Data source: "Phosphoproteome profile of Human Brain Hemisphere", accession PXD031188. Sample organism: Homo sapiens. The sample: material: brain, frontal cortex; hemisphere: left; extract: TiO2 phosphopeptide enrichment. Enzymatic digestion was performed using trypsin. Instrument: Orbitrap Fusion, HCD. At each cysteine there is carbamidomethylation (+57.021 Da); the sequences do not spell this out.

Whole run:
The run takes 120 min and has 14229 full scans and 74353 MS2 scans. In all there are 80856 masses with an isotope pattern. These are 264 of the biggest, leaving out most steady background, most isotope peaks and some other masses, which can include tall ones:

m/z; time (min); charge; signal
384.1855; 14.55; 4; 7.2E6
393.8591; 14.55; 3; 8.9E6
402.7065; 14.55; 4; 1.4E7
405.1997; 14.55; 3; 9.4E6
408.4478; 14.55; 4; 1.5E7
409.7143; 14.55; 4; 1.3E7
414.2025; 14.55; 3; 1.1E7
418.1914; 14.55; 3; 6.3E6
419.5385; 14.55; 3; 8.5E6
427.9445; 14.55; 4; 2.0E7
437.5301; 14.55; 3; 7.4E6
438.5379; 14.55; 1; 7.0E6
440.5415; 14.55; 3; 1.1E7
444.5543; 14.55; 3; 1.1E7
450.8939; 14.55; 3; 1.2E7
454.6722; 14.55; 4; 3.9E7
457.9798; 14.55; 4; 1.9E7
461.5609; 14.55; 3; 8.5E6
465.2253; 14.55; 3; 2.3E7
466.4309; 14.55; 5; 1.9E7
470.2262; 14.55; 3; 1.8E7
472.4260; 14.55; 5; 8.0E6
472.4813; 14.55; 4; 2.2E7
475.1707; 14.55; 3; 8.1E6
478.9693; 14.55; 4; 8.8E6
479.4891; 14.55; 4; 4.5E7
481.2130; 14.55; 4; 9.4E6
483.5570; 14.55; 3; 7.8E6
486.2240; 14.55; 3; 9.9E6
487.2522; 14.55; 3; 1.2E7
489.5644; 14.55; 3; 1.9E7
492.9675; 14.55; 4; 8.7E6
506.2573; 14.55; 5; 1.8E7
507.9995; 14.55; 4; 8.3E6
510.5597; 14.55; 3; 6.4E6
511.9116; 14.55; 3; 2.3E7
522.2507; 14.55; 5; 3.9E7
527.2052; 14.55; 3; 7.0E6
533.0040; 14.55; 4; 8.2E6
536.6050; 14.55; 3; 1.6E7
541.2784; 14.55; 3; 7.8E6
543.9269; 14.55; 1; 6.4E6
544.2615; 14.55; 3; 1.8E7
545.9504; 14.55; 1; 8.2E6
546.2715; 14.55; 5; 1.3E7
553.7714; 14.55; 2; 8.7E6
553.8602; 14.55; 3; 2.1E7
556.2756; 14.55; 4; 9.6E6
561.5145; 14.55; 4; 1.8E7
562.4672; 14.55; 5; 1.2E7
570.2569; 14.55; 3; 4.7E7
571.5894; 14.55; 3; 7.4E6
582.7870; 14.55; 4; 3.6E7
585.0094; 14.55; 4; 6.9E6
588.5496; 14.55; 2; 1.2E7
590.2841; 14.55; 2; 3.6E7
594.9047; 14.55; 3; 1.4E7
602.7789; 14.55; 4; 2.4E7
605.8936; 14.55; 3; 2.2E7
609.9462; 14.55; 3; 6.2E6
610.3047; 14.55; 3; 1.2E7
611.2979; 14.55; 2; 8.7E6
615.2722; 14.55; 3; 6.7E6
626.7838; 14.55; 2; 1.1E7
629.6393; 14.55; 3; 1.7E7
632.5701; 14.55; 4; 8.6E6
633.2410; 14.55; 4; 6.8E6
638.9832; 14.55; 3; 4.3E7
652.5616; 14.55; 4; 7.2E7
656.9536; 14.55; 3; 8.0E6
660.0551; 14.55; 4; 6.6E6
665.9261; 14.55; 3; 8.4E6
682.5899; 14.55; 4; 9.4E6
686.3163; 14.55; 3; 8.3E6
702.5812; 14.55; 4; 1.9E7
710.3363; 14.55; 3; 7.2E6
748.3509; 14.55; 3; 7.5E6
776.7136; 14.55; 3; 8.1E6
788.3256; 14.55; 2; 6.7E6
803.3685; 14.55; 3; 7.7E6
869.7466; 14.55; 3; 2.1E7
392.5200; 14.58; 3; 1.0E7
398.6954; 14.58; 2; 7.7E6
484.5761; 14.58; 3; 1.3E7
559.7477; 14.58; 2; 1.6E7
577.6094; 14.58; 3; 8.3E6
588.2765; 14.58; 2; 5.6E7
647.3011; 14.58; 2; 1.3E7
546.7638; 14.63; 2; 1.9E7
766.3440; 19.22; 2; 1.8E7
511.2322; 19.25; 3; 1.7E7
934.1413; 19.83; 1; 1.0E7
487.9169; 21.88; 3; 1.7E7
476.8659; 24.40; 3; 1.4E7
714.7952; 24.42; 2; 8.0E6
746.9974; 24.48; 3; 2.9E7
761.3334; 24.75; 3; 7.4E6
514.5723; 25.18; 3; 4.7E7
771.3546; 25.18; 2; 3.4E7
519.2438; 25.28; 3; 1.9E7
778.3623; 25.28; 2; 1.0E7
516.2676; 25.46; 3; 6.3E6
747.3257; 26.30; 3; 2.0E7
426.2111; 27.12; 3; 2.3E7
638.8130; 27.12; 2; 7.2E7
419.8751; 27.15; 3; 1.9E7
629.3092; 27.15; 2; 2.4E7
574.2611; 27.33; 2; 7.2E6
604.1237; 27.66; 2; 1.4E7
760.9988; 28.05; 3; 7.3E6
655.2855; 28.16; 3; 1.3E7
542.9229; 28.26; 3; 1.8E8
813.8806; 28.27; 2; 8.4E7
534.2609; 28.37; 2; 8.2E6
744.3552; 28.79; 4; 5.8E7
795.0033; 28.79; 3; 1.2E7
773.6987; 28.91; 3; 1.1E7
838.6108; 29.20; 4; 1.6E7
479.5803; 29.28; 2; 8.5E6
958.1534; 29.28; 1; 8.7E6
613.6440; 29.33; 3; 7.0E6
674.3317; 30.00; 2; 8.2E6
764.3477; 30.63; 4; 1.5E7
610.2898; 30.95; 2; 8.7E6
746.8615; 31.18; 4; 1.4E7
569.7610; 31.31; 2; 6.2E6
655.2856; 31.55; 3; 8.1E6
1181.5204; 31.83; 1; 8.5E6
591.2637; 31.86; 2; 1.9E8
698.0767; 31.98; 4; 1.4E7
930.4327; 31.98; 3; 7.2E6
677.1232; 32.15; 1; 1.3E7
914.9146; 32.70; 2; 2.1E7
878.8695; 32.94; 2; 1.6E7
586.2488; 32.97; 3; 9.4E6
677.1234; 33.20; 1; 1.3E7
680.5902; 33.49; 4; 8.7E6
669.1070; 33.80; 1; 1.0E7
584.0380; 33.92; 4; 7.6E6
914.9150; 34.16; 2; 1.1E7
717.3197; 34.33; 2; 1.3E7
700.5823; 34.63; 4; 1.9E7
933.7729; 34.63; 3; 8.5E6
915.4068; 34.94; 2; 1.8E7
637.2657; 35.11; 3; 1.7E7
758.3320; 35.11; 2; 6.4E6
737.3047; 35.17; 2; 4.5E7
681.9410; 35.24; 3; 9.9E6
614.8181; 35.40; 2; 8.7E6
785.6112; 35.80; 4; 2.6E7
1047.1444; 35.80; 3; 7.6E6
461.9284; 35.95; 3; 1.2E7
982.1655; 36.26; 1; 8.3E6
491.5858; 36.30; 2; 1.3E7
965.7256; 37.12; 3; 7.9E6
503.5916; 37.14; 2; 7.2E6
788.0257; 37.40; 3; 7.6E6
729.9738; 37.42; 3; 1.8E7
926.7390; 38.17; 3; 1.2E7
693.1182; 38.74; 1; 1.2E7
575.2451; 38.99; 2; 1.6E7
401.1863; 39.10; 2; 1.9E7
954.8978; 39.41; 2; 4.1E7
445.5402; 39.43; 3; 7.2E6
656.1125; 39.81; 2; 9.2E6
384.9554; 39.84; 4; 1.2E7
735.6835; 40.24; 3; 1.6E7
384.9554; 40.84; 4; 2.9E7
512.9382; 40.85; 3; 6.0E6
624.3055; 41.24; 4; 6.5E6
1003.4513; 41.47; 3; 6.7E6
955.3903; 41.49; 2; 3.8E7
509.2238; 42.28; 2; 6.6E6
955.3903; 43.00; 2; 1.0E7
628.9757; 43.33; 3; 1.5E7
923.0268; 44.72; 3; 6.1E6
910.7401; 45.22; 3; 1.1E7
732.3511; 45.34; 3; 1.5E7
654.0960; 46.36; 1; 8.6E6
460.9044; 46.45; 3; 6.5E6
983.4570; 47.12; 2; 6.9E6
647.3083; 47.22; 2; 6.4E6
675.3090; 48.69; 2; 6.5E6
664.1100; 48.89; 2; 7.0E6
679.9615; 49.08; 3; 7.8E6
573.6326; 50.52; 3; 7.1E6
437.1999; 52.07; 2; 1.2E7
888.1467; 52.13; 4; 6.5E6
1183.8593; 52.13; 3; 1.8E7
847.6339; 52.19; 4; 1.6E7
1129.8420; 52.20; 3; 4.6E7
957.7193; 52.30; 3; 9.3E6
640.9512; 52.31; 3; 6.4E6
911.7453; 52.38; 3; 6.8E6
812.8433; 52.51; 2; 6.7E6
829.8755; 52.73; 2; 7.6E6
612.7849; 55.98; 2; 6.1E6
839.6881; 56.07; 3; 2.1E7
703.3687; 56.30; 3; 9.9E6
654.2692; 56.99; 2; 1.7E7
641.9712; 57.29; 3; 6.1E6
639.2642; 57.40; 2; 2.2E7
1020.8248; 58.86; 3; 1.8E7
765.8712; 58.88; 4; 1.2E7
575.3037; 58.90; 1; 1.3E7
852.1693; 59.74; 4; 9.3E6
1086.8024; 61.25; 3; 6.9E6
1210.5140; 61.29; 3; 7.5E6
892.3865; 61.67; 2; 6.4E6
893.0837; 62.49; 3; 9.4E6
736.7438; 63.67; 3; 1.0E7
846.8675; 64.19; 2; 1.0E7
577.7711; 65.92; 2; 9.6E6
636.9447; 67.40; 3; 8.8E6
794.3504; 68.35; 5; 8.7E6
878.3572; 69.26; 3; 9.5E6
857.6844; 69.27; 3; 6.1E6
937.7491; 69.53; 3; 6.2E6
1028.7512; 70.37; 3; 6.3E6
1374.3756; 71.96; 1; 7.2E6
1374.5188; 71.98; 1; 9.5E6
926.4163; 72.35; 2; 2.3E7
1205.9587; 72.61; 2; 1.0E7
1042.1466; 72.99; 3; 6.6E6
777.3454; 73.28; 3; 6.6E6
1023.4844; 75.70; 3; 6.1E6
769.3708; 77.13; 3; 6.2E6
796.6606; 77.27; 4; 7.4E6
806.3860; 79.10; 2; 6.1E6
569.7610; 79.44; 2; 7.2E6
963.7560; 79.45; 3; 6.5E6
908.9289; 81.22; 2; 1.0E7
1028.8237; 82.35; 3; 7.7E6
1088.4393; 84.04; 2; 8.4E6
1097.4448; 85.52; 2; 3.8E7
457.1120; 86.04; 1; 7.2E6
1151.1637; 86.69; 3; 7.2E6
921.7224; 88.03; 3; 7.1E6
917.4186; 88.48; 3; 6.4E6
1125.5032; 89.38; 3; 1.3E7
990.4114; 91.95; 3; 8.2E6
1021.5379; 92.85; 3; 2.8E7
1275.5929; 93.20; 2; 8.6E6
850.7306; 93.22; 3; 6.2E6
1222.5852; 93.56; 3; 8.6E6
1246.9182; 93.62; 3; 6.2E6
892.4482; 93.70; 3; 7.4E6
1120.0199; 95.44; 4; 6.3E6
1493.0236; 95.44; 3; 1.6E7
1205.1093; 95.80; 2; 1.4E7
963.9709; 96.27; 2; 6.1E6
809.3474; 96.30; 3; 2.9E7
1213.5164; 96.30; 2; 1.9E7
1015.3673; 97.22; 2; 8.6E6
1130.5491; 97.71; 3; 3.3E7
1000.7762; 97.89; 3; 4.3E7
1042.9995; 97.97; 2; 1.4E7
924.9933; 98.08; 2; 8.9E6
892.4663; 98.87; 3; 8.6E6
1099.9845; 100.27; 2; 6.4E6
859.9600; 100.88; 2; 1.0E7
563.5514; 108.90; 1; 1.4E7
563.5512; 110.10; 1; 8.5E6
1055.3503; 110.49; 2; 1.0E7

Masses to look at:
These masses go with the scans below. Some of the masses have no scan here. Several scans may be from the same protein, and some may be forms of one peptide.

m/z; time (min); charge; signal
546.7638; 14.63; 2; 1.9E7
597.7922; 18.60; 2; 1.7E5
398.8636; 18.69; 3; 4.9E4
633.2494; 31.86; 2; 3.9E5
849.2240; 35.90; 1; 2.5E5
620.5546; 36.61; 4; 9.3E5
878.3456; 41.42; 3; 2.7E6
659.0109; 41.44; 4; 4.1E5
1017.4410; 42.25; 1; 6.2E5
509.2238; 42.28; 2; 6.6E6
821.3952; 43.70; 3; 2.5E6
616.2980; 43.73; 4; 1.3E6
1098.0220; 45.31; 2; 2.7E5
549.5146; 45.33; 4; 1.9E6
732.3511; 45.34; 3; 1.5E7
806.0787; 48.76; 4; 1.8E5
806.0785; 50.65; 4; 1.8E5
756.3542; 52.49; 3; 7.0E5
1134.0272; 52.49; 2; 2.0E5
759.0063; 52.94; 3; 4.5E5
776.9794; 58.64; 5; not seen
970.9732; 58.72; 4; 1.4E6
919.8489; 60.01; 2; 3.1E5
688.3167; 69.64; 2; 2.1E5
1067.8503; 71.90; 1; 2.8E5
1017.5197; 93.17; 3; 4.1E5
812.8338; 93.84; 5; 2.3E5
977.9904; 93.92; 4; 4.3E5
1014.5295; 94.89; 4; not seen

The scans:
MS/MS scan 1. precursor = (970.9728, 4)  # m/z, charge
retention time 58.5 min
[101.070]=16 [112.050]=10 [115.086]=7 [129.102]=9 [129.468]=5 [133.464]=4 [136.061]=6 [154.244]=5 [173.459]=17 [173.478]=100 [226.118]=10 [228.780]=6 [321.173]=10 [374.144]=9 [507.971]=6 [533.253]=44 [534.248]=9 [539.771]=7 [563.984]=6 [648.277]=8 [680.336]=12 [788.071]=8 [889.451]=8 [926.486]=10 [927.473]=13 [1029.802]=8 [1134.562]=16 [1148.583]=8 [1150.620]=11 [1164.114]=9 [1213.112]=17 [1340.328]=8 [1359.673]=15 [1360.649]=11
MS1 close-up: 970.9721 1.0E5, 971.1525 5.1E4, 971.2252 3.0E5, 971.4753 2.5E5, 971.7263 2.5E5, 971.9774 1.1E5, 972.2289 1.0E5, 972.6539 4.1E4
Fragment assignments:
321.173,y3
533.253,y5
648.277,y6
889.451,y8
1134.562,y11
1359.673,y13
680.336,y13²⁺
374.144,b3
129.102,y1-H2O
926.486,b8-H3PO4
1148.583,b20-H3PO4²⁺
101.070,imm. Q
Proposed peptide: MNQLLSRT[+79.9663]PALS[+79.9663]PQRPLTTQQPQSGTLKDPDSSK
Certainty: 40%
Other possibilities: MNQLLS[+79.9663]RTPALS[+79.9663]PQRPLTTQQPQSGTLKDPDSSK - 20%; MNQLLSRTPALS[+79.9663]PQRPLT[+79.9663]TQQPQSGTLKDPDSSK - 5%; MNQLLS[+79.9663]RT[+79.9663]PALSPQRPLTTQQPQSGTLKDPDSSK - 5%
Source protein: Synapsin-2 (SYN2, Q92777), if the peptide is right

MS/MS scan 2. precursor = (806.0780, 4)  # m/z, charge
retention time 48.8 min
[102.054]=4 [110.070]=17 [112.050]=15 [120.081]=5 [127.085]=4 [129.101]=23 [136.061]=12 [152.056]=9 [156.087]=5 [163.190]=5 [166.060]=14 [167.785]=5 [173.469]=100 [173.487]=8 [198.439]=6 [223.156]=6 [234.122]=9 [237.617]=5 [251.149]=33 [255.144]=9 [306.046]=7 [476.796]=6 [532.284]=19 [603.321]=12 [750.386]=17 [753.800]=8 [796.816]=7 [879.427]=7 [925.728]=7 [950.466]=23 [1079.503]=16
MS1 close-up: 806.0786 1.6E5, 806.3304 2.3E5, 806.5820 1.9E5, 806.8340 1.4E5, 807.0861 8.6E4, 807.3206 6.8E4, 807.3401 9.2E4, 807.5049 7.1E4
Fragment assignments:
532.284,y4
603.321,y5
750.386,y6
879.427,y7
950.466,y8
1079.503,y9
251.149,b2
255.144,y2-NH3
223.156,a2
102.054,imm. E
110.070,imm. H
120.081,imm. F
Proposed peptide: LHHYDERS[+79.9663]DGESDS[+79.9663]PEKEAEFAPYPR
Certainty: 30%
Other possibilities: LHHYDERSDGES[+79.9663]DS[+79.9663]PEKEAEFAPYPR - 30%; LHHYDERS[+79.9663]DGES[+79.9663]DSPEKEAEFAPYPR - 10%; LHHY[+79.9663]DERSDGESDS[+79.9663]PEKEAEFAPYPR - 10%
Source protein: Amyloid-beta A4 precursor protein-binding family A member 1 (APBA1, Q02410)

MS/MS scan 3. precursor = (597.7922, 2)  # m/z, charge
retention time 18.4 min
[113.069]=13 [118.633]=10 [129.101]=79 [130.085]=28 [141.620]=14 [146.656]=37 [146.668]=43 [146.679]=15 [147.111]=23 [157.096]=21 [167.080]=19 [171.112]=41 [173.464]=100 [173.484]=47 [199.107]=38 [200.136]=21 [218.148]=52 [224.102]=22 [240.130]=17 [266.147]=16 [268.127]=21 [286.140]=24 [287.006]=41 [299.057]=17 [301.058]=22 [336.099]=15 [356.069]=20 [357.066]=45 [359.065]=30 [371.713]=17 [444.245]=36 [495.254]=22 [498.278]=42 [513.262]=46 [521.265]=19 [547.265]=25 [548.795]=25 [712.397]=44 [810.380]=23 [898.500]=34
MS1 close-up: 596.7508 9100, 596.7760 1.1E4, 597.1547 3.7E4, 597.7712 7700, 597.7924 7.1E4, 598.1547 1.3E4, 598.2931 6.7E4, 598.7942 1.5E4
Fragment assignments:
147.111,y1
218.148,y2
444.245,y4
810.380,y7
547.265,y10²⁺
199.107,b2
286.140,b3
129.101,y1-H2O
130.085,y1-NH3
513.262,y5-H3PO4
712.397,y7-H3PO4
898.500,y9-H3PO4
498.278,y10-H3PO4²⁺
268.127,b3-H2O
171.112,a2
548.795,parent-H3PO4²⁺
Proposed peptide: TPSVAKS[+79.9663]PEAK
Certainty: 99%
Other possibilities: n/a
Source protein: Ena/VASP-like protein (EVL, Q9UI08)

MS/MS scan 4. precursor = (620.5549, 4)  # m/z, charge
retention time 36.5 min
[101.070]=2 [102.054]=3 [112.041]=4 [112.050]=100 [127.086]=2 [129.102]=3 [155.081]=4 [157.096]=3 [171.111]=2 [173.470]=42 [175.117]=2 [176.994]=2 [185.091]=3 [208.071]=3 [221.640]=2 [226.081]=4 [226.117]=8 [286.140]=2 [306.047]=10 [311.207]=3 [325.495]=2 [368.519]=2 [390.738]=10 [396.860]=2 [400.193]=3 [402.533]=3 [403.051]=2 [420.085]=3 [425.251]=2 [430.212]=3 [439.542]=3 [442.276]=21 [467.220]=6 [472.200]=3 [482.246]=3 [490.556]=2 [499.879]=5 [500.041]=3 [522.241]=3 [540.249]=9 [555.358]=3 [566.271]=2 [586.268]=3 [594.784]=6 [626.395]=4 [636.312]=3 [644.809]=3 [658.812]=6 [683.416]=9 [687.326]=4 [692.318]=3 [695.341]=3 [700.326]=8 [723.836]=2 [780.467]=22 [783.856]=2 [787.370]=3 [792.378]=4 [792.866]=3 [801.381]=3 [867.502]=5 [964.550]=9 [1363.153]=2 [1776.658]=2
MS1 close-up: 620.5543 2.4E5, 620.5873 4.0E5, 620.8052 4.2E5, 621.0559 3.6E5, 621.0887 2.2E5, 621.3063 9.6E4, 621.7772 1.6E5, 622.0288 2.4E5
Fragment assignments:
175.117,y1
442.276,y4
221.640,y4²⁺
555.358,y5
626.395,y6
683.416,y7
780.467,y8
390.738,y8²⁺
867.502,y9
964.550,y10
400.193,b3
472.200,b13³⁺
425.251,y4-NH3
540.249,b5-H3PO4
566.271,b11-H3PO4²⁺
594.784,b12-H3PO4²⁺
658.812,b13-H3PO4²⁺
801.381,b16-H3PO4²⁺
101.070,a1
226.117,internal PGA
286.140,internal TPS
Proposed peptide: QRDAS[+79.9663]PGRGSHGQTPSPGALPLGR
Certainty: 90%
Other possibilities: QRDASPGRGS[+79.9663]HGQTPSPGALPLGR - 10%
Source protein: Synapsin-1 (SYN1, P17600)

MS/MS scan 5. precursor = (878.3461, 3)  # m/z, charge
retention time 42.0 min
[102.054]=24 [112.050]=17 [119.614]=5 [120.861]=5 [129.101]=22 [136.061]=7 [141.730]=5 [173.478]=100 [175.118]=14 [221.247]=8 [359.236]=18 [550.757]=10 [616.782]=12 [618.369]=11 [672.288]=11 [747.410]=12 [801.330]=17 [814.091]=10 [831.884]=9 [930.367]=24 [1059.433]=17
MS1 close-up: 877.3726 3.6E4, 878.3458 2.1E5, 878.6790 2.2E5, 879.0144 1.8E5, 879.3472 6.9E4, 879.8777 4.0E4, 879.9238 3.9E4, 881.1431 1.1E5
Fragment assignments:
175.118,y1
359.236,y3
618.369,y5
747.410,y6
672.288,b6
801.330,b7
930.367,b8
616.782,y11-H3PO4²⁺
102.054,imm. E
Proposed peptide: RGAEEEEEEEDDDS[+79.9663]GEEMKALR
Certainty: 90%
Other possibilities: n/a
Source protein: Dematin (DMTN, Q08495)

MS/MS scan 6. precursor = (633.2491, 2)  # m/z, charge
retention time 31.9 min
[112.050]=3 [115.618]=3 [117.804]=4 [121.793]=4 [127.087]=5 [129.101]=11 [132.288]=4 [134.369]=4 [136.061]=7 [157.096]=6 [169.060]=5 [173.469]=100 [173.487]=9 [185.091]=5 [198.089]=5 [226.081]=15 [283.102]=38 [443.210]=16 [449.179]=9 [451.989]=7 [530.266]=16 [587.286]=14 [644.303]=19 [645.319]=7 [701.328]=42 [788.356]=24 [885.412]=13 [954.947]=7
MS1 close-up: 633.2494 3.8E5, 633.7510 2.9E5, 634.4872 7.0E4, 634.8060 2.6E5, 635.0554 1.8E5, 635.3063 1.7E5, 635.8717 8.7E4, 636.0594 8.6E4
Fragment assignments:
530.266,y6
587.286,y7
644.303,y8
701.328,y9
788.356,y10
885.412,y11
443.210,y11²⁺
169.060,b2-H3PO4
226.081,b3-H3PO4
283.102,b4-H3PO4
157.096,internal PS-CO
185.091,internal PS
Proposed peptide: [+42.0106]-S[+79.9663]GGGPSGGGPGGSGR
Certainty: 99%
Other possibilities: n/a
Source protein: Glycogen synthase kinase-3 alpha (GSK3A, P49840)

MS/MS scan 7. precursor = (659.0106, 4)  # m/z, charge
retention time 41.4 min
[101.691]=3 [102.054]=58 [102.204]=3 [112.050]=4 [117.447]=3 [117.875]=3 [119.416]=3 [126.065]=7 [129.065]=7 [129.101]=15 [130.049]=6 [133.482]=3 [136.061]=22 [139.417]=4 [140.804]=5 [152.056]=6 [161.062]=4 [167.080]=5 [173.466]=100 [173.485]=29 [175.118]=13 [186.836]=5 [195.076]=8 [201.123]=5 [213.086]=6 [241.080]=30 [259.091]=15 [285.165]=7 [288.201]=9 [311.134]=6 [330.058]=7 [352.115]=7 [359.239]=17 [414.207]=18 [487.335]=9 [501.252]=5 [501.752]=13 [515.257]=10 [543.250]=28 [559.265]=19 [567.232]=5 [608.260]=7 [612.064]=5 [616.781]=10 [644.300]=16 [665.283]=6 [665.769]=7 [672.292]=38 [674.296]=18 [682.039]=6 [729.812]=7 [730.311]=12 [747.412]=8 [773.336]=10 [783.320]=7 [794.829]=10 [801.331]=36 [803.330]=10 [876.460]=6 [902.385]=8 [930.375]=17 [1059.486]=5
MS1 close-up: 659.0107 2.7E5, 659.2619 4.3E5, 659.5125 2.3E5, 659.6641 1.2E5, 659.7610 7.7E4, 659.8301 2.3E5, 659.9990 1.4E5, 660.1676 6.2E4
Same neutral mass as scan 5, in a different charge state. Recurring here: that scan's b6, b7, b8, y1, y3 and y6.
Fragment assignments:
175.118,y1
288.201,y2
359.239,y3
487.335,y4
747.412,y6
876.460,y7
608.260,y10²⁺
665.769,y11²⁺
285.165,b3
414.207,b4
543.250,b5
672.292,b6
801.331,b7
930.375,b8
501.752,y9-H3PO4²⁺
559.265,y10-H3PO4²⁺
616.781,y11-H3PO4²⁺
674.296,y12-H3PO4²⁺
803.330,y14-H3PO4²⁺
783.320,b7-H2O
515.257,a5
644.300,a6
773.336,a7
902.385,a8
102.054,imm. E
Proposed peptide: RGAEEEEEEEDDDS[+79.9663]GEEMKALR
Certainty: 99%
Other possibilities: n/a
Source protein: Dematin (DMTN, Q08495)

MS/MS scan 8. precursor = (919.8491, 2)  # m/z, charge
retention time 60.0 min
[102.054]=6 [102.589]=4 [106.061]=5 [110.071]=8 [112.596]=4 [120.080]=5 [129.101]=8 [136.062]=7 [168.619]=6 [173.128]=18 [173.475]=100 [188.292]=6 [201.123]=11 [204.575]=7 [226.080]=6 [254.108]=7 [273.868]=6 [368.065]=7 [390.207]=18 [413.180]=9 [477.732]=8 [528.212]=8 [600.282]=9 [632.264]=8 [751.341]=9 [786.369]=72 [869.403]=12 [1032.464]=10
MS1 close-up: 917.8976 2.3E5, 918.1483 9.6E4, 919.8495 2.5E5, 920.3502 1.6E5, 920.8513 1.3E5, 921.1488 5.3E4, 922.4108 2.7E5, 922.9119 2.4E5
Fragment assignments:
390.207,y3
786.369,y7
201.123,b2
869.403,y8-H3PO4
1032.464,y9-H3PO4
173.128,a2
102.054,imm. E
Proposed peptide: SLEDS[+79.9663]PYT[+79.9663]PPSDSQR
Certainty: 55%
Other possibilities: n/a
Source protein: WD repeat-containing protein 17 (WDR17, Q8IZU2), if the peptide is right

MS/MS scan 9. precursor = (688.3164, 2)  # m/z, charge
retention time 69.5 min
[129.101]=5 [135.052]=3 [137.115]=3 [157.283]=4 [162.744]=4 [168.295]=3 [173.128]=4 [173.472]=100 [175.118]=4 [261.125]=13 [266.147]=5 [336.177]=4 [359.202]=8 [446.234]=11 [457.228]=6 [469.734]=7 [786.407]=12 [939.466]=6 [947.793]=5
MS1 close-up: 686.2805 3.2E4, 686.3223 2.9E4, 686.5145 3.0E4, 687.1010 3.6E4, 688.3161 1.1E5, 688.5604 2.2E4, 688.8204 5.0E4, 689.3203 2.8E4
Fragment assignments:
175.118,y1
359.202,y3
446.234,y4
786.407,y8
336.177,y7-H2O²⁺
Proposed peptide: [-17.0265]-QPLTS[+79.9663]PGSVSPSR
Certainty: 75%
Other possibilities: [-17.0265]-QPLT[+79.9663]SPGSVSPSR - 10%
Source protein: Dematin (DMTN, Q08495)

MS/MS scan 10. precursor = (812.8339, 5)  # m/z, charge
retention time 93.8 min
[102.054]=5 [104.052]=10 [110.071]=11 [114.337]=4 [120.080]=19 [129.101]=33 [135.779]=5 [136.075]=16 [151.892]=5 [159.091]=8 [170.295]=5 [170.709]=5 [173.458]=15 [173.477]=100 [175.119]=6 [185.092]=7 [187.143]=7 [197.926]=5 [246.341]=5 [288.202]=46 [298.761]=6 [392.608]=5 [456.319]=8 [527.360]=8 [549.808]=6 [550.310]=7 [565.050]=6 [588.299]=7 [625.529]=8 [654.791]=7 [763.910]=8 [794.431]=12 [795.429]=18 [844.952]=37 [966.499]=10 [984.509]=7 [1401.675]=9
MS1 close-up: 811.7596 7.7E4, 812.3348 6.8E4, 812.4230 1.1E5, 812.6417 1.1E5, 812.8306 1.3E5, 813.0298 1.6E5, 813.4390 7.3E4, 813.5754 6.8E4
Fragment assignments:
175.119,y1
288.202,y2
588.299,y5
794.431,y14²⁺
844.952,y15²⁺
966.499,y18²⁺
456.319,b4
527.360,b5
187.143,a2
104.052,imm. M
110.071,imm. H
120.080,imm. F
136.075,imm. Y
Proposed peptide: TLKLATPTYGDLNHLVSATMSGVTTSLRFPGQLNADLR as its M+1 isotope
Certainty: 60%
Other possibilities: n/a
Source protein: Tubulin beta-3 chain (TUBB3, Q13509), if the peptide is right

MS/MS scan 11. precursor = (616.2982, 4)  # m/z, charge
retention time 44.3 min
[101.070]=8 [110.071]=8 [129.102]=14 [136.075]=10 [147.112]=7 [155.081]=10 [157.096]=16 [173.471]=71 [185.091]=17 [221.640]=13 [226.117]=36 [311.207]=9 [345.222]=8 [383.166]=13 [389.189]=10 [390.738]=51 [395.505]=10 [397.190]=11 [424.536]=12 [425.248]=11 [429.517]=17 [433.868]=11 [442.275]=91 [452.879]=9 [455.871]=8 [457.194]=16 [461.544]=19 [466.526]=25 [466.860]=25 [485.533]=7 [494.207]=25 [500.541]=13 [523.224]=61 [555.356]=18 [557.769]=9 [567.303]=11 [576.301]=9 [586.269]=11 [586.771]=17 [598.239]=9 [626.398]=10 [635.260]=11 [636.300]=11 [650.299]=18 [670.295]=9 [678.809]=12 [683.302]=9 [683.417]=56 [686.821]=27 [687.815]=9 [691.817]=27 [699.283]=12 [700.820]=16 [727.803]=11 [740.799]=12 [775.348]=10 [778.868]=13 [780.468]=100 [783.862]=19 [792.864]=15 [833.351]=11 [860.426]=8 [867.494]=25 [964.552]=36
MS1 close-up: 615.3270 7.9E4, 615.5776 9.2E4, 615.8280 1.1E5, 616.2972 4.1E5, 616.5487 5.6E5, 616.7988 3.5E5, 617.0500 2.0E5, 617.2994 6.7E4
Compared with scan 4, this peptide measures about 17.03 Da lighter. Recurring here: scan 4's y4²⁺, y5, y6, y7, y8, y8²⁺, y9 and y10. Moved by the same mass, divided by the ion's charge: that scan's b3 to 383.166, b13³⁺ to 466.526.
Fragment assignments:
345.222,y3
442.275,y4
221.640,y4²⁺
555.356,y5
626.398,y6
683.417,y7
780.468,y8
390.738,y8²⁺
867.494,y9
964.552,y10
383.166,b3
635.260,b12²⁺
699.283,b13²⁺
466.526,b13³⁺
425.248,y4-NH3
523.224,b5-H3PO4
598.239,b11-NH3²⁺
586.269,b12-H3PO4²⁺
650.299,b13-H3PO4²⁺
700.820,b14-H3PO4²⁺
740.799,b14-H2O²⁺
792.864,b16-H3PO4²⁺
155.081,internal PG
157.096,internal PS-CO
185.091,internal PS
226.117,internal PGA
101.070,imm. Q
110.071,imm. H
466.860,b13³⁺ isotope
Proposed peptide: [-17.0265]-QRDAS[+79.9663]PGRGSHGQTPSPGALPLGR
Certainty: 95%
Other possibilities: n/a
Source protein: Synapsin-1 (SYN1, P17600)

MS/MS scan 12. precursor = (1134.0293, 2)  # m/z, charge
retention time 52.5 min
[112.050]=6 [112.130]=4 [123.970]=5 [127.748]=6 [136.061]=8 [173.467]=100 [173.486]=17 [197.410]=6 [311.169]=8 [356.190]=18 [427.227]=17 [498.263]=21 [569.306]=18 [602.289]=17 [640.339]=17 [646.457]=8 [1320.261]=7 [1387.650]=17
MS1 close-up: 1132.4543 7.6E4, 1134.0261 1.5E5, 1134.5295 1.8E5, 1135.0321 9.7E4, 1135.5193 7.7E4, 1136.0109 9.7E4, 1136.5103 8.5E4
Fragment assignments:
602.289,y6
356.190,b5
427.227,b6
498.263,b7
569.306,b8
640.339,b9
1387.650,y15-H3PO4
311.169,internal AAAP
Proposed peptide: AAAAAAAAAAAPPAPPEGAS[+79.9663]PGDSAR
Certainty: 90%
Other possibilities: n/a
Source protein: Caskin-1 (CASKIN1, Q8WXD9)

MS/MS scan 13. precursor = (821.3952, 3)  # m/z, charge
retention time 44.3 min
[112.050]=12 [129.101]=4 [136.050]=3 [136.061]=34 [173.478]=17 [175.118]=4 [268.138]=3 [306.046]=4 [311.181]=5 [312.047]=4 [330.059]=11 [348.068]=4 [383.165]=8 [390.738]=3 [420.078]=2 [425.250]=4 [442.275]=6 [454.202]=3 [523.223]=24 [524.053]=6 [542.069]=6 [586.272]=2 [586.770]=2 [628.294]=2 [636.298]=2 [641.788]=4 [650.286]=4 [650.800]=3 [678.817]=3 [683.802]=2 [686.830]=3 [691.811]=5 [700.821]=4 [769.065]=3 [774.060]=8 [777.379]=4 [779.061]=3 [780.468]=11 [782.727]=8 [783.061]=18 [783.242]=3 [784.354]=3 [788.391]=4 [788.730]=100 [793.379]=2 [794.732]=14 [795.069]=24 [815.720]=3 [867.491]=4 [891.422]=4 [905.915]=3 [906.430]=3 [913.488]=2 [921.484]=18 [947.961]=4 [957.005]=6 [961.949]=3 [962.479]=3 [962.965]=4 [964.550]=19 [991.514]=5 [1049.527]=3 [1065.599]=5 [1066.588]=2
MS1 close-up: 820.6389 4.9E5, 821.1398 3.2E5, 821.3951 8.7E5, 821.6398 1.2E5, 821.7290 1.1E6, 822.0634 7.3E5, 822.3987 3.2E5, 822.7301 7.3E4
Same neutral mass as scan 11, in a different charge state and at about the same time. Recurring here: that scan's b3, y4, y8, y8²⁺ and y10.
Fragment assignments:
175.118,y1
442.275,y4
780.468,y8
390.738,y8²⁺
964.550,y10
1065.599,y11
921.484,y19²⁺
268.138,b2
383.165,b3
454.202,b4
425.250,y4-NH3
991.514,y21-H3PO4²⁺
523.223,b5-H3PO4
586.272,b12-H3PO4²⁺
700.821,b14-H3PO4²⁺
961.949,b20-H3PO4²⁺
788.730,parent-H3PO4³⁺
815.720,parent-NH3³⁺
311.181,internal PGR
586.770,b12-H3PO4²⁺ isotope
Proposed peptide: [-17.0265]-QRDAS[+79.9663]PGRGSHGQTPSPGALPLGR
Certainty: 90%
Other possibilities: n/a
Source protein: Synapsin-1 (SYN1, P17600)

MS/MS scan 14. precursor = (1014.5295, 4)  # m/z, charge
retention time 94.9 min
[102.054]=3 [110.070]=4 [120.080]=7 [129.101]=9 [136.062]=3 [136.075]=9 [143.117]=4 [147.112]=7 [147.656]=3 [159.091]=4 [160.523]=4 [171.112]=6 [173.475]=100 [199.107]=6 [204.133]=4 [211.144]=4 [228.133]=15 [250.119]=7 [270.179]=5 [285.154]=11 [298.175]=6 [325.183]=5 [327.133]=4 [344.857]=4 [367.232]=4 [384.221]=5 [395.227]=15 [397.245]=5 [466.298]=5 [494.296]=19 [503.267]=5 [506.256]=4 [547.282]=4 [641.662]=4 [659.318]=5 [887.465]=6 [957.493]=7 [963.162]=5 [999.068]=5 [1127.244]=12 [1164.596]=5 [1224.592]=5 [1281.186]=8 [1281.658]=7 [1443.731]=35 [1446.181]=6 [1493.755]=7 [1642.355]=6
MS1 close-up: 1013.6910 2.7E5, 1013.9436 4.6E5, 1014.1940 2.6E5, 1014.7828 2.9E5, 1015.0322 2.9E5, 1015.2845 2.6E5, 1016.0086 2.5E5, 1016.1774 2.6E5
Fragment assignments:
503.267,y4
887.465,y8
1443.731,y27²⁺
1127.244,y32³⁺
270.179,b3
384.221,b4
547.282,b5
129.101,a2
285.154,internal GIN
298.175,internal PTV
395.227,internal PPTV
494.296,internal PPTVV
102.054,imm. E
136.075,imm. Y
159.091,imm. W
Proposed peptide: VGINYQPPTVVPGGDLAKVQRAVCMLSNTTAIAEAWAR as its M+1 isotope
Certainty: 45%
Other possibilities: VGINYQ[+0.9840]PPTVVPGGDLAKVQRAVCMLSNTTAIAEAWAR - 5%
Source protein: Tubulin alpha-1B chain (TUBA1B, P68363) (or a close relative), if the peptide is right

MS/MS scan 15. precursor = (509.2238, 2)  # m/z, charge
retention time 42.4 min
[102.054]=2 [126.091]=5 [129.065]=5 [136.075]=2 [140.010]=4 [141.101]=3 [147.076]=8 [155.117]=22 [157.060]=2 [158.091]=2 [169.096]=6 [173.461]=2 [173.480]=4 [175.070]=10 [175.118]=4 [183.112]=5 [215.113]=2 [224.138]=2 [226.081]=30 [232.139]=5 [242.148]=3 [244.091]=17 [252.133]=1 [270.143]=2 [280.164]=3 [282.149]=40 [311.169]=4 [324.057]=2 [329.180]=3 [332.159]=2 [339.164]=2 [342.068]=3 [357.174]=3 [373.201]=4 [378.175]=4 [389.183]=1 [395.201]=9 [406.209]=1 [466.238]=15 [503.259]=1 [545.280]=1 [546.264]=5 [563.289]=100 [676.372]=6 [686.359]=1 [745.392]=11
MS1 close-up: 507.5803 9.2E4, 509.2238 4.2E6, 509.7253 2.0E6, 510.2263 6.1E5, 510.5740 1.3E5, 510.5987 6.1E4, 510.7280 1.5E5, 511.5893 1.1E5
Fragment assignments:
175.118,y1
232.139,y2
395.201,y3
466.238,y4
563.289,y5
282.149,y5²⁺
676.372,y6
175.070,b2
342.068,b3
158.091,y1-NH3
215.113,y2-NH3
378.175,y3-NH3
546.264,y5-NH3
745.392,y7-H3PO4
373.201,y7-H3PO4²⁺
157.060,b2-H2O
244.091,b3-H3PO4
324.057,b3-H2O
357.174,b4-H3PO4
147.076,a2
141.101,internal PA-CO
169.096,internal PA
332.159,internal PAY
389.183,internal PAYG
136.075,imm. Y
Proposed peptide: SSS[+79.9663]LPAYGR
Certainty: 98%
Other possibilities: n/a
Source protein: Dematin (DMTN, Q08495)

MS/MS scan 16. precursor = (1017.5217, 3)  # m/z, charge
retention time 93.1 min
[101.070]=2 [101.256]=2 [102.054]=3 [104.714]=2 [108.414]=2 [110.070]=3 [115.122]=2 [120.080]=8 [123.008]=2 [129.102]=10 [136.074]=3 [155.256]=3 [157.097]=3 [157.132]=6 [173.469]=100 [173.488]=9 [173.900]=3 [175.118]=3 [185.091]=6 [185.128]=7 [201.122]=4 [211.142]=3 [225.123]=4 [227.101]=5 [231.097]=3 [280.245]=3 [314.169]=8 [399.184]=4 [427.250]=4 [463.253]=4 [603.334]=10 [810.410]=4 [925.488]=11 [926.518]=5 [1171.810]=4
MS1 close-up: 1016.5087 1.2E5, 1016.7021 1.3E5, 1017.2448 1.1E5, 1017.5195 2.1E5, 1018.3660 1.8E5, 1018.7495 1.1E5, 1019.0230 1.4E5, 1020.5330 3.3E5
Fragment assignments:
175.118,y1
603.334,y5
925.488,y8
463.253,y8²⁺
185.128,b2
314.169,b3
427.250,b4
157.132,a2
101.070,imm. Q
102.054,imm. E
110.070,imm. H
Proposed peptide: ALELEPLELEGSLAGS[+79.9663]PPGLAPPQPPPHR as its M+1 isotope
Certainty: 50%
Other possibilities: ALELEPLELEGS[+79.9663]LAGSPPGLAPPQPPPHR as its M+1 isotope - 5%
Source protein: Proline-rich protein 7 (PRR7, Q8TB68), if the peptide is right

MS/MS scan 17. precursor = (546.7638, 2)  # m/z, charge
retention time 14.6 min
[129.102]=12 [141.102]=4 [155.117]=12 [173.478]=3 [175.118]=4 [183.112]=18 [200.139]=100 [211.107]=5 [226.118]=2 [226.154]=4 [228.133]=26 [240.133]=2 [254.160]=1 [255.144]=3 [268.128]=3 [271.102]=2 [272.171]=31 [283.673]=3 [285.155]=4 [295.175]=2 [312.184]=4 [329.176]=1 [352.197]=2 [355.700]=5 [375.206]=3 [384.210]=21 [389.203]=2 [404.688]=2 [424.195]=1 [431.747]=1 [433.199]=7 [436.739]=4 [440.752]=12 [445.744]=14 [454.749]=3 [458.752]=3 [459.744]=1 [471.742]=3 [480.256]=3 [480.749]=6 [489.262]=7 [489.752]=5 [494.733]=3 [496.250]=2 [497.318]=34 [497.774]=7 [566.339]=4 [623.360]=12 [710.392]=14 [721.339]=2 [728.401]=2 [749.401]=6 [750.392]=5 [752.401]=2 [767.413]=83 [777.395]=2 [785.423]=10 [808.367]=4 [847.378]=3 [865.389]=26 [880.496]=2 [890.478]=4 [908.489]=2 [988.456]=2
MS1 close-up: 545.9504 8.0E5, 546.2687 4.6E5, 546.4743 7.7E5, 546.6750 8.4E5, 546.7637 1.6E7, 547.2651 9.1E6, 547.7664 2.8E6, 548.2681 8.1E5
Fragment assignments:
175.118,y1
808.367,y7
404.688,y7²⁺
865.389,y8
433.199,y8²⁺
228.133,b2
285.155,b3
710.392,y7-H3PO4
355.700,y7-H3PO4²⁺
767.413,y8-H3PO4
384.210,y8-H3PO4²⁺
424.195,y8-H2O²⁺
211.107,b2-NH3
268.128,b3-NH3
200.139,a2
497.774,parent-H3PO4²⁺
Proposed peptide: LNGQS[+79.9663]PGLAR
Certainty: 90%
Other possibilities: n/a
Source protein: Palmitoyltransferase ZDHHC8 (ZDHHC8, Q9ULC8)

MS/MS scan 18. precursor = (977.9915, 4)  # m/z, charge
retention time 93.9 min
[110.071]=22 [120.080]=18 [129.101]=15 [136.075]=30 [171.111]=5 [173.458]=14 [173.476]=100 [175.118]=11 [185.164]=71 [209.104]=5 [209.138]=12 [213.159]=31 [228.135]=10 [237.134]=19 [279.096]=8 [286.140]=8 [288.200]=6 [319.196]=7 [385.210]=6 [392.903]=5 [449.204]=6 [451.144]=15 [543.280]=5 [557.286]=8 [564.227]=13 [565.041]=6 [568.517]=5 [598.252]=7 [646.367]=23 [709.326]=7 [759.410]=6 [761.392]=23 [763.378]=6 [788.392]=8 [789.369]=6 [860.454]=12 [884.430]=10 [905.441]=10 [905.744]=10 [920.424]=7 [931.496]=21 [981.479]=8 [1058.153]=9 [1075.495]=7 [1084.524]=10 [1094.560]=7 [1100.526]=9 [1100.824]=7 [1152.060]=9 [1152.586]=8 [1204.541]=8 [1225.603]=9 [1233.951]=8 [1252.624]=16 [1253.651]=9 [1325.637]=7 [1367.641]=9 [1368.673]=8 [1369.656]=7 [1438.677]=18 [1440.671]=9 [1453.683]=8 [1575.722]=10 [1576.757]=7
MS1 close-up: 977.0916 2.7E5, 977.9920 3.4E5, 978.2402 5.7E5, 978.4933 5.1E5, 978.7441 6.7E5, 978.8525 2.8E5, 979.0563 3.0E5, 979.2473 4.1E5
Fragment assignments:
175.118,y1
288.200,y2
646.367,y5
761.392,y6
860.454,y7
931.496,y8
1094.560,y9
1252.624,y11
1367.641,y12
1438.677,y13
1453.683,y26²⁺
213.159,b2
385.210,b4
905.441,b25³⁺
185.164,a2
171.111,internal LG
209.104,internal AH
228.135,internal LN
279.096,internal DY
451.144,internal GDYD
110.071,imm. H
120.080,imm. F
136.075,imm. Y
Proposed peptide: VLGDYDIKVEQAEFSELNLVAHADGTYAVDMQVLR
Certainty: 90%
Other possibilities: n/a
Source protein: Synapsin-2 (SYN2, Q92777)

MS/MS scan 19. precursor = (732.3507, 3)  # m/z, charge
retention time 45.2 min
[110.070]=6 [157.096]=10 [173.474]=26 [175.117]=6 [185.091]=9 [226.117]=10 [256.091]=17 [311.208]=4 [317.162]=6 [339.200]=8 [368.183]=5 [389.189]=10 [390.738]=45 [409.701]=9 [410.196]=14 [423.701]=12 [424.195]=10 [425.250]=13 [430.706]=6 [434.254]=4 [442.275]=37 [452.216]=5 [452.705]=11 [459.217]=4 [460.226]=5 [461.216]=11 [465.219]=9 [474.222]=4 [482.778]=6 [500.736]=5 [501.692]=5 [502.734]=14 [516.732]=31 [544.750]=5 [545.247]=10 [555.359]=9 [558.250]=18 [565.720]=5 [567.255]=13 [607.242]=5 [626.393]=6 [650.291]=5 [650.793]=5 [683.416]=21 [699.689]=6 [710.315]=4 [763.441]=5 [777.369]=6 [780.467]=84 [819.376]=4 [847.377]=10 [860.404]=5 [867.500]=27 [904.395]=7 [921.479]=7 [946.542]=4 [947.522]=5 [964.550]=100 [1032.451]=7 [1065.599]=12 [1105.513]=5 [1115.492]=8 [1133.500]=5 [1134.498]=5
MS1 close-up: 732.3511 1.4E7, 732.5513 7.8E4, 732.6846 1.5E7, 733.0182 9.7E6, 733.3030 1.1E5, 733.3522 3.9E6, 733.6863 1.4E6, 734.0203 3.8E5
Against scan 4, this peptide measures about 284.16 Da lighter. Shared peaks include that scan's y4, y5, y6, y7, y8, y8²⁺, y9 and y10.
Fragment assignments:
175.117,y1
442.275,y4
555.359,y5
626.393,y6
683.416,y7
780.467,y8
390.738,y8²⁺
867.500,y9
434.254,y9²⁺
964.550,y10
482.778,y10²⁺
1065.599,y11
921.479,y19²⁺
501.692,b10²⁺
565.720,b11²⁺
425.250,y4-NH3
763.441,y8-NH3
946.542,y10-H2O
947.522,y10-NH3
256.091,b3-H3PO4
710.315,b8-H3PO4
847.377,b9-H3PO4
424.195,b9-H3PO4²⁺
904.395,b10-H3PO4
452.705,b10-H3PO4²⁺
1032.451,b11-H3PO4
516.732,b11-H3PO4²⁺
1133.500,b12-H3PO4
567.255,b12-H3PO4²⁺
607.242,b12-H2O²⁺
699.689,parent-H3PO4³⁺
157.096,internal PS-CO
185.091,internal PS
226.117,internal PGA
339.200,internal PGAL
110.070,imm. H
1134.498,b12-H3PO4 isotope
Proposed peptide: DAS[+79.9663]PGRGSHGQTPSPGALPLGR
Certainty: 95%
Other possibilities: n/a
Source protein: Synapsin-1 (SYN1, P17600)

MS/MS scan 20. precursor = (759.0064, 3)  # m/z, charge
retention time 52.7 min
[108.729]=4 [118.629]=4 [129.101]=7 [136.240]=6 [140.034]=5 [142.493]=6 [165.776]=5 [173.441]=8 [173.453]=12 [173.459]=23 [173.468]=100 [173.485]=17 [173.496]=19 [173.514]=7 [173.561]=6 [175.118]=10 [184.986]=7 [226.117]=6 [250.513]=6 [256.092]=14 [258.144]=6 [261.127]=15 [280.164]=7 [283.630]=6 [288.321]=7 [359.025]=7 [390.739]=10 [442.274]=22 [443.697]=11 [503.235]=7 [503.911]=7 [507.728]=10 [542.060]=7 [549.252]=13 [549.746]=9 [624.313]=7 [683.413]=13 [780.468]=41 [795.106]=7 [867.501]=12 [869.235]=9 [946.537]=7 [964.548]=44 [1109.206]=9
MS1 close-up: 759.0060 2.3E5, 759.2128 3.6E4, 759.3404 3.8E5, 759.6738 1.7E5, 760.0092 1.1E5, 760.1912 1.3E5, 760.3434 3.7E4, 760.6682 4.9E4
Compared with scan 19, the neutral mass is about 79.97 Da heavier. Shared peaks include that scan's y1, y4, y7, y8, y8²⁺, y9 and y10.
Fragment assignments:
175.118,y1
442.274,y4
683.413,y7
780.468,y8
390.739,y8²⁺
867.501,y9
964.548,y10
946.537,y10-H2O
256.092,b3-H3PO4
226.117,internal PGA
Proposed peptide: DAS[+79.9663]PGRGSHGQT[+79.9663]PSPGALPLGR
Certainty: 50%
Other possibilities: DAS[+79.9663]PGRGS[+79.9663]HGQTPSPGALPLGR - 30%; DASPGRGS[+79.9663]HGQT[+79.9663]PSPGALPLGR - 10%
Source protein: Synapsin-1 (SYN1, P17600)

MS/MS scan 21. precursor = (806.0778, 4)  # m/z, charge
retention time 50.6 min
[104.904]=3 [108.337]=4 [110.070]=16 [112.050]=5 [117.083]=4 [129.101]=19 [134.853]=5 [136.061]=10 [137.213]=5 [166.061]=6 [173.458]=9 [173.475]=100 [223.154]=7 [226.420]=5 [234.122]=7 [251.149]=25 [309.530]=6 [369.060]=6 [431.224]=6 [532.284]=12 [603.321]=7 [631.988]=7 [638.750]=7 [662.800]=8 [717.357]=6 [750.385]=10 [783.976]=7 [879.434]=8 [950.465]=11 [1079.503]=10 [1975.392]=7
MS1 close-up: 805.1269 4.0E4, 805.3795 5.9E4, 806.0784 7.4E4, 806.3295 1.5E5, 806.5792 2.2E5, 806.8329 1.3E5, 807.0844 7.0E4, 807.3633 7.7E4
Fragment assignments:
532.284,y4
603.321,y5
750.385,y6
879.434,y7
950.465,y8
1079.503,y9
717.357,y12²⁺
251.149,b2
223.154,a2
110.070,imm. H
Proposed peptide: LHHYDERS[+79.9663]DGESDS[+79.9663]PEKEAEFAPYPR
Certainty: 35%
Other possibilities: LHHYDERSDGES[+79.9663]DS[+79.9663]PEKEAEFAPYPR - 30%; LHHY[+79.9663]DERSDGESDS[+79.9663]PEKEAEFAPYPR - 10%; LHHYDERS[+79.9663]DGES[+79.9663]DSPEKEAEFAPYPR - 10%
Source protein: Amyloid-beta A4 precursor protein-binding family A member 1 (APBA1, Q02410)

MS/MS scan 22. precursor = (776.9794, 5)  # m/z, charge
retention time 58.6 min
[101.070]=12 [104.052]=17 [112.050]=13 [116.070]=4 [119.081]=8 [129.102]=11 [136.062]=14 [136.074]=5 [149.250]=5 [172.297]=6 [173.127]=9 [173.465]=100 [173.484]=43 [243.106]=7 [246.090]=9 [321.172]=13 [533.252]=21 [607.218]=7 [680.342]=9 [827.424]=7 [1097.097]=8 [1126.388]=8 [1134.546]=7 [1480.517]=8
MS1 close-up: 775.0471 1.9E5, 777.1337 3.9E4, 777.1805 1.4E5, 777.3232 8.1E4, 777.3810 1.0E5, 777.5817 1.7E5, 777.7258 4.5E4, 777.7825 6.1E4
Fragment assignments:
321.172,y3
533.252,y5
1134.546,y11
680.342,y13²⁺
246.090,b2
129.102,y1-H2O
101.070,imm. Q
104.052,imm. M
Proposed peptide: MNQLLSRT[+79.9663]PALS[+79.9663]PQRPLTTQQPQSGTLKDPDSSK
Certainty: 20%
Other possibilities: MNQLLS[+79.9663]RTPALS[+79.9663]PQRPLTTQQPQSGTLKDPDSSK - 10%
Source protein: Synapsin-2 (SYN2, Q92777), if the peptide is right

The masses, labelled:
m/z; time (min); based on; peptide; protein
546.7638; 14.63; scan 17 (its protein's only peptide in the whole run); LNGQS[+79.9663]PGLAR; ZDHHC8 (rests on one peptide)
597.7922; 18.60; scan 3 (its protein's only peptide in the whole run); TPSVAKS[+79.9663]PEAK; EVL (rests on one peptide)
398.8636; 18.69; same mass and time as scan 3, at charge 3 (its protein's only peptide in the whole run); TPSVAKS[+79.9663]PEAK; EVL (rests on one peptide)
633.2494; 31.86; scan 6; [+42.0106]-S[+79.9663]GGGPSGGGPGGSGR; GSK3A
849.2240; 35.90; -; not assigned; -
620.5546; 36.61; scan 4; QRDAS[+79.9663]PGRGSHGQTPSPGALPLGR (site uncertain); SYN1
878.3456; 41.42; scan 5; RGAEEEEEEEDDDS[+79.9663]GEEMKALR; DMTN
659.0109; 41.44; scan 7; RGAEEEEEEEDDDS[+79.9663]GEEMKALR; DMTN
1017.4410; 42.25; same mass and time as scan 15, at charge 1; SSS[+79.9663]LPAYGR; DMTN
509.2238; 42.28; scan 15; SSS[+79.9663]LPAYGR; DMTN
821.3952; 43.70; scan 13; [-17.0265]-QRDAS[+79.9663]PGRGSHGQTPSPGALPLGR; SYN1
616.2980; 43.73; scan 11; [-17.0265]-QRDAS[+79.9663]PGRGSHGQTPSPGALPLGR; SYN1
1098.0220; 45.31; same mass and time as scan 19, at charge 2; DAS[+79.9663]PGRGSHGQTPSPGALPLGR; SYN1
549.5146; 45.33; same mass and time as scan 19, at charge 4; DAS[+79.9663]PGRGSHGQTPSPGALPLGR; SYN1
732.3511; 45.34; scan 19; DAS[+79.9663]PGRGSHGQTPSPGALPLGR; SYN1
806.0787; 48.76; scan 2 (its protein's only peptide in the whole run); LHHYDERS[+79.9663]DGESDS[+79.9663]PEKEAEFAPYPR (site uncertain); APBA1 (rests on one peptide)
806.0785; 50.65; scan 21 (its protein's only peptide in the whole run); LHHYDERS[+79.9663]DGESDS[+79.9663]PEKEAEFAPYPR (site uncertain); APBA1 (rests on one peptide)
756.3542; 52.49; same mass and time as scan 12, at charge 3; AAAAAAAAAAAPPAPPEGAS[+79.9663]PGDSAR; CASKIN1
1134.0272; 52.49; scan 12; AAAAAAAAAAAPPAPPEGAS[+79.9663]PGDSAR; CASKIN1
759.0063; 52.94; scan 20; DAS[+79.9663]PGRGSHGQT[+79.9663]PSPGALPLGR (site uncertain); SYN1
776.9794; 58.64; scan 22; MNQLLSRT[+79.9663]PALS[+79.9663]PQRPLTTQQPQSGTLKDPDSSK (only a guess); SYN2, if the peptide is right
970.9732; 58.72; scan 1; MNQLLSRT[+79.9663]PALS[+79.9663]PQRPLTTQQPQSGTLKDPDSSK (only a guess); SYN2, if the peptide is right
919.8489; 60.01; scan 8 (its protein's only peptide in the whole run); SLEDS[+79.9663]PYT[+79.9663]PPSDSQR (uncertain); WDR17, if the peptide is right (rests on one peptide)
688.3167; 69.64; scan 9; [-17.0265]-QPLTS[+79.9663]PGSVSPSR (site uncertain); DMTN
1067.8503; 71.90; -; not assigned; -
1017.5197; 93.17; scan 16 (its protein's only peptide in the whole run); ALELEPLELEGSLAGS[+79.9663]PPGLAPPQPPPHR as its M+1 isotope (uncertain); PRR7, if the peptide is right (rests on one peptide)
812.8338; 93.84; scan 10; TLKLATPTYGDLNHLVSATMSGVTTSLRFPGQLNADLR as its M+1 isotope (uncertain); TUBB3, if the peptide is right
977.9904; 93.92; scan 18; VLGDYDIKVEQAEFSELNLVAHADGTYAVDMQVLR; SYN2
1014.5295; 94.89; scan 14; VGINYQPPTVVPGGDLAKVQRAVCMLSNTTAIAEAWAR as its M+1 isotope (only a guess); TUBA1B (or a close relative), if the peptide is right

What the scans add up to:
- Scans 4, 11, 13, 19 and 20: 2 peptides of Synapsin-1 (SYN1, P17600). These scans cover residues 423-446 of its 705 residues.
- Scans 5, 7, 9 and 15: 3 peptides of Dematin (DMTN, Q08495). These scans cover residues 7-19, 213-234 and 287-295 of its 405 residues.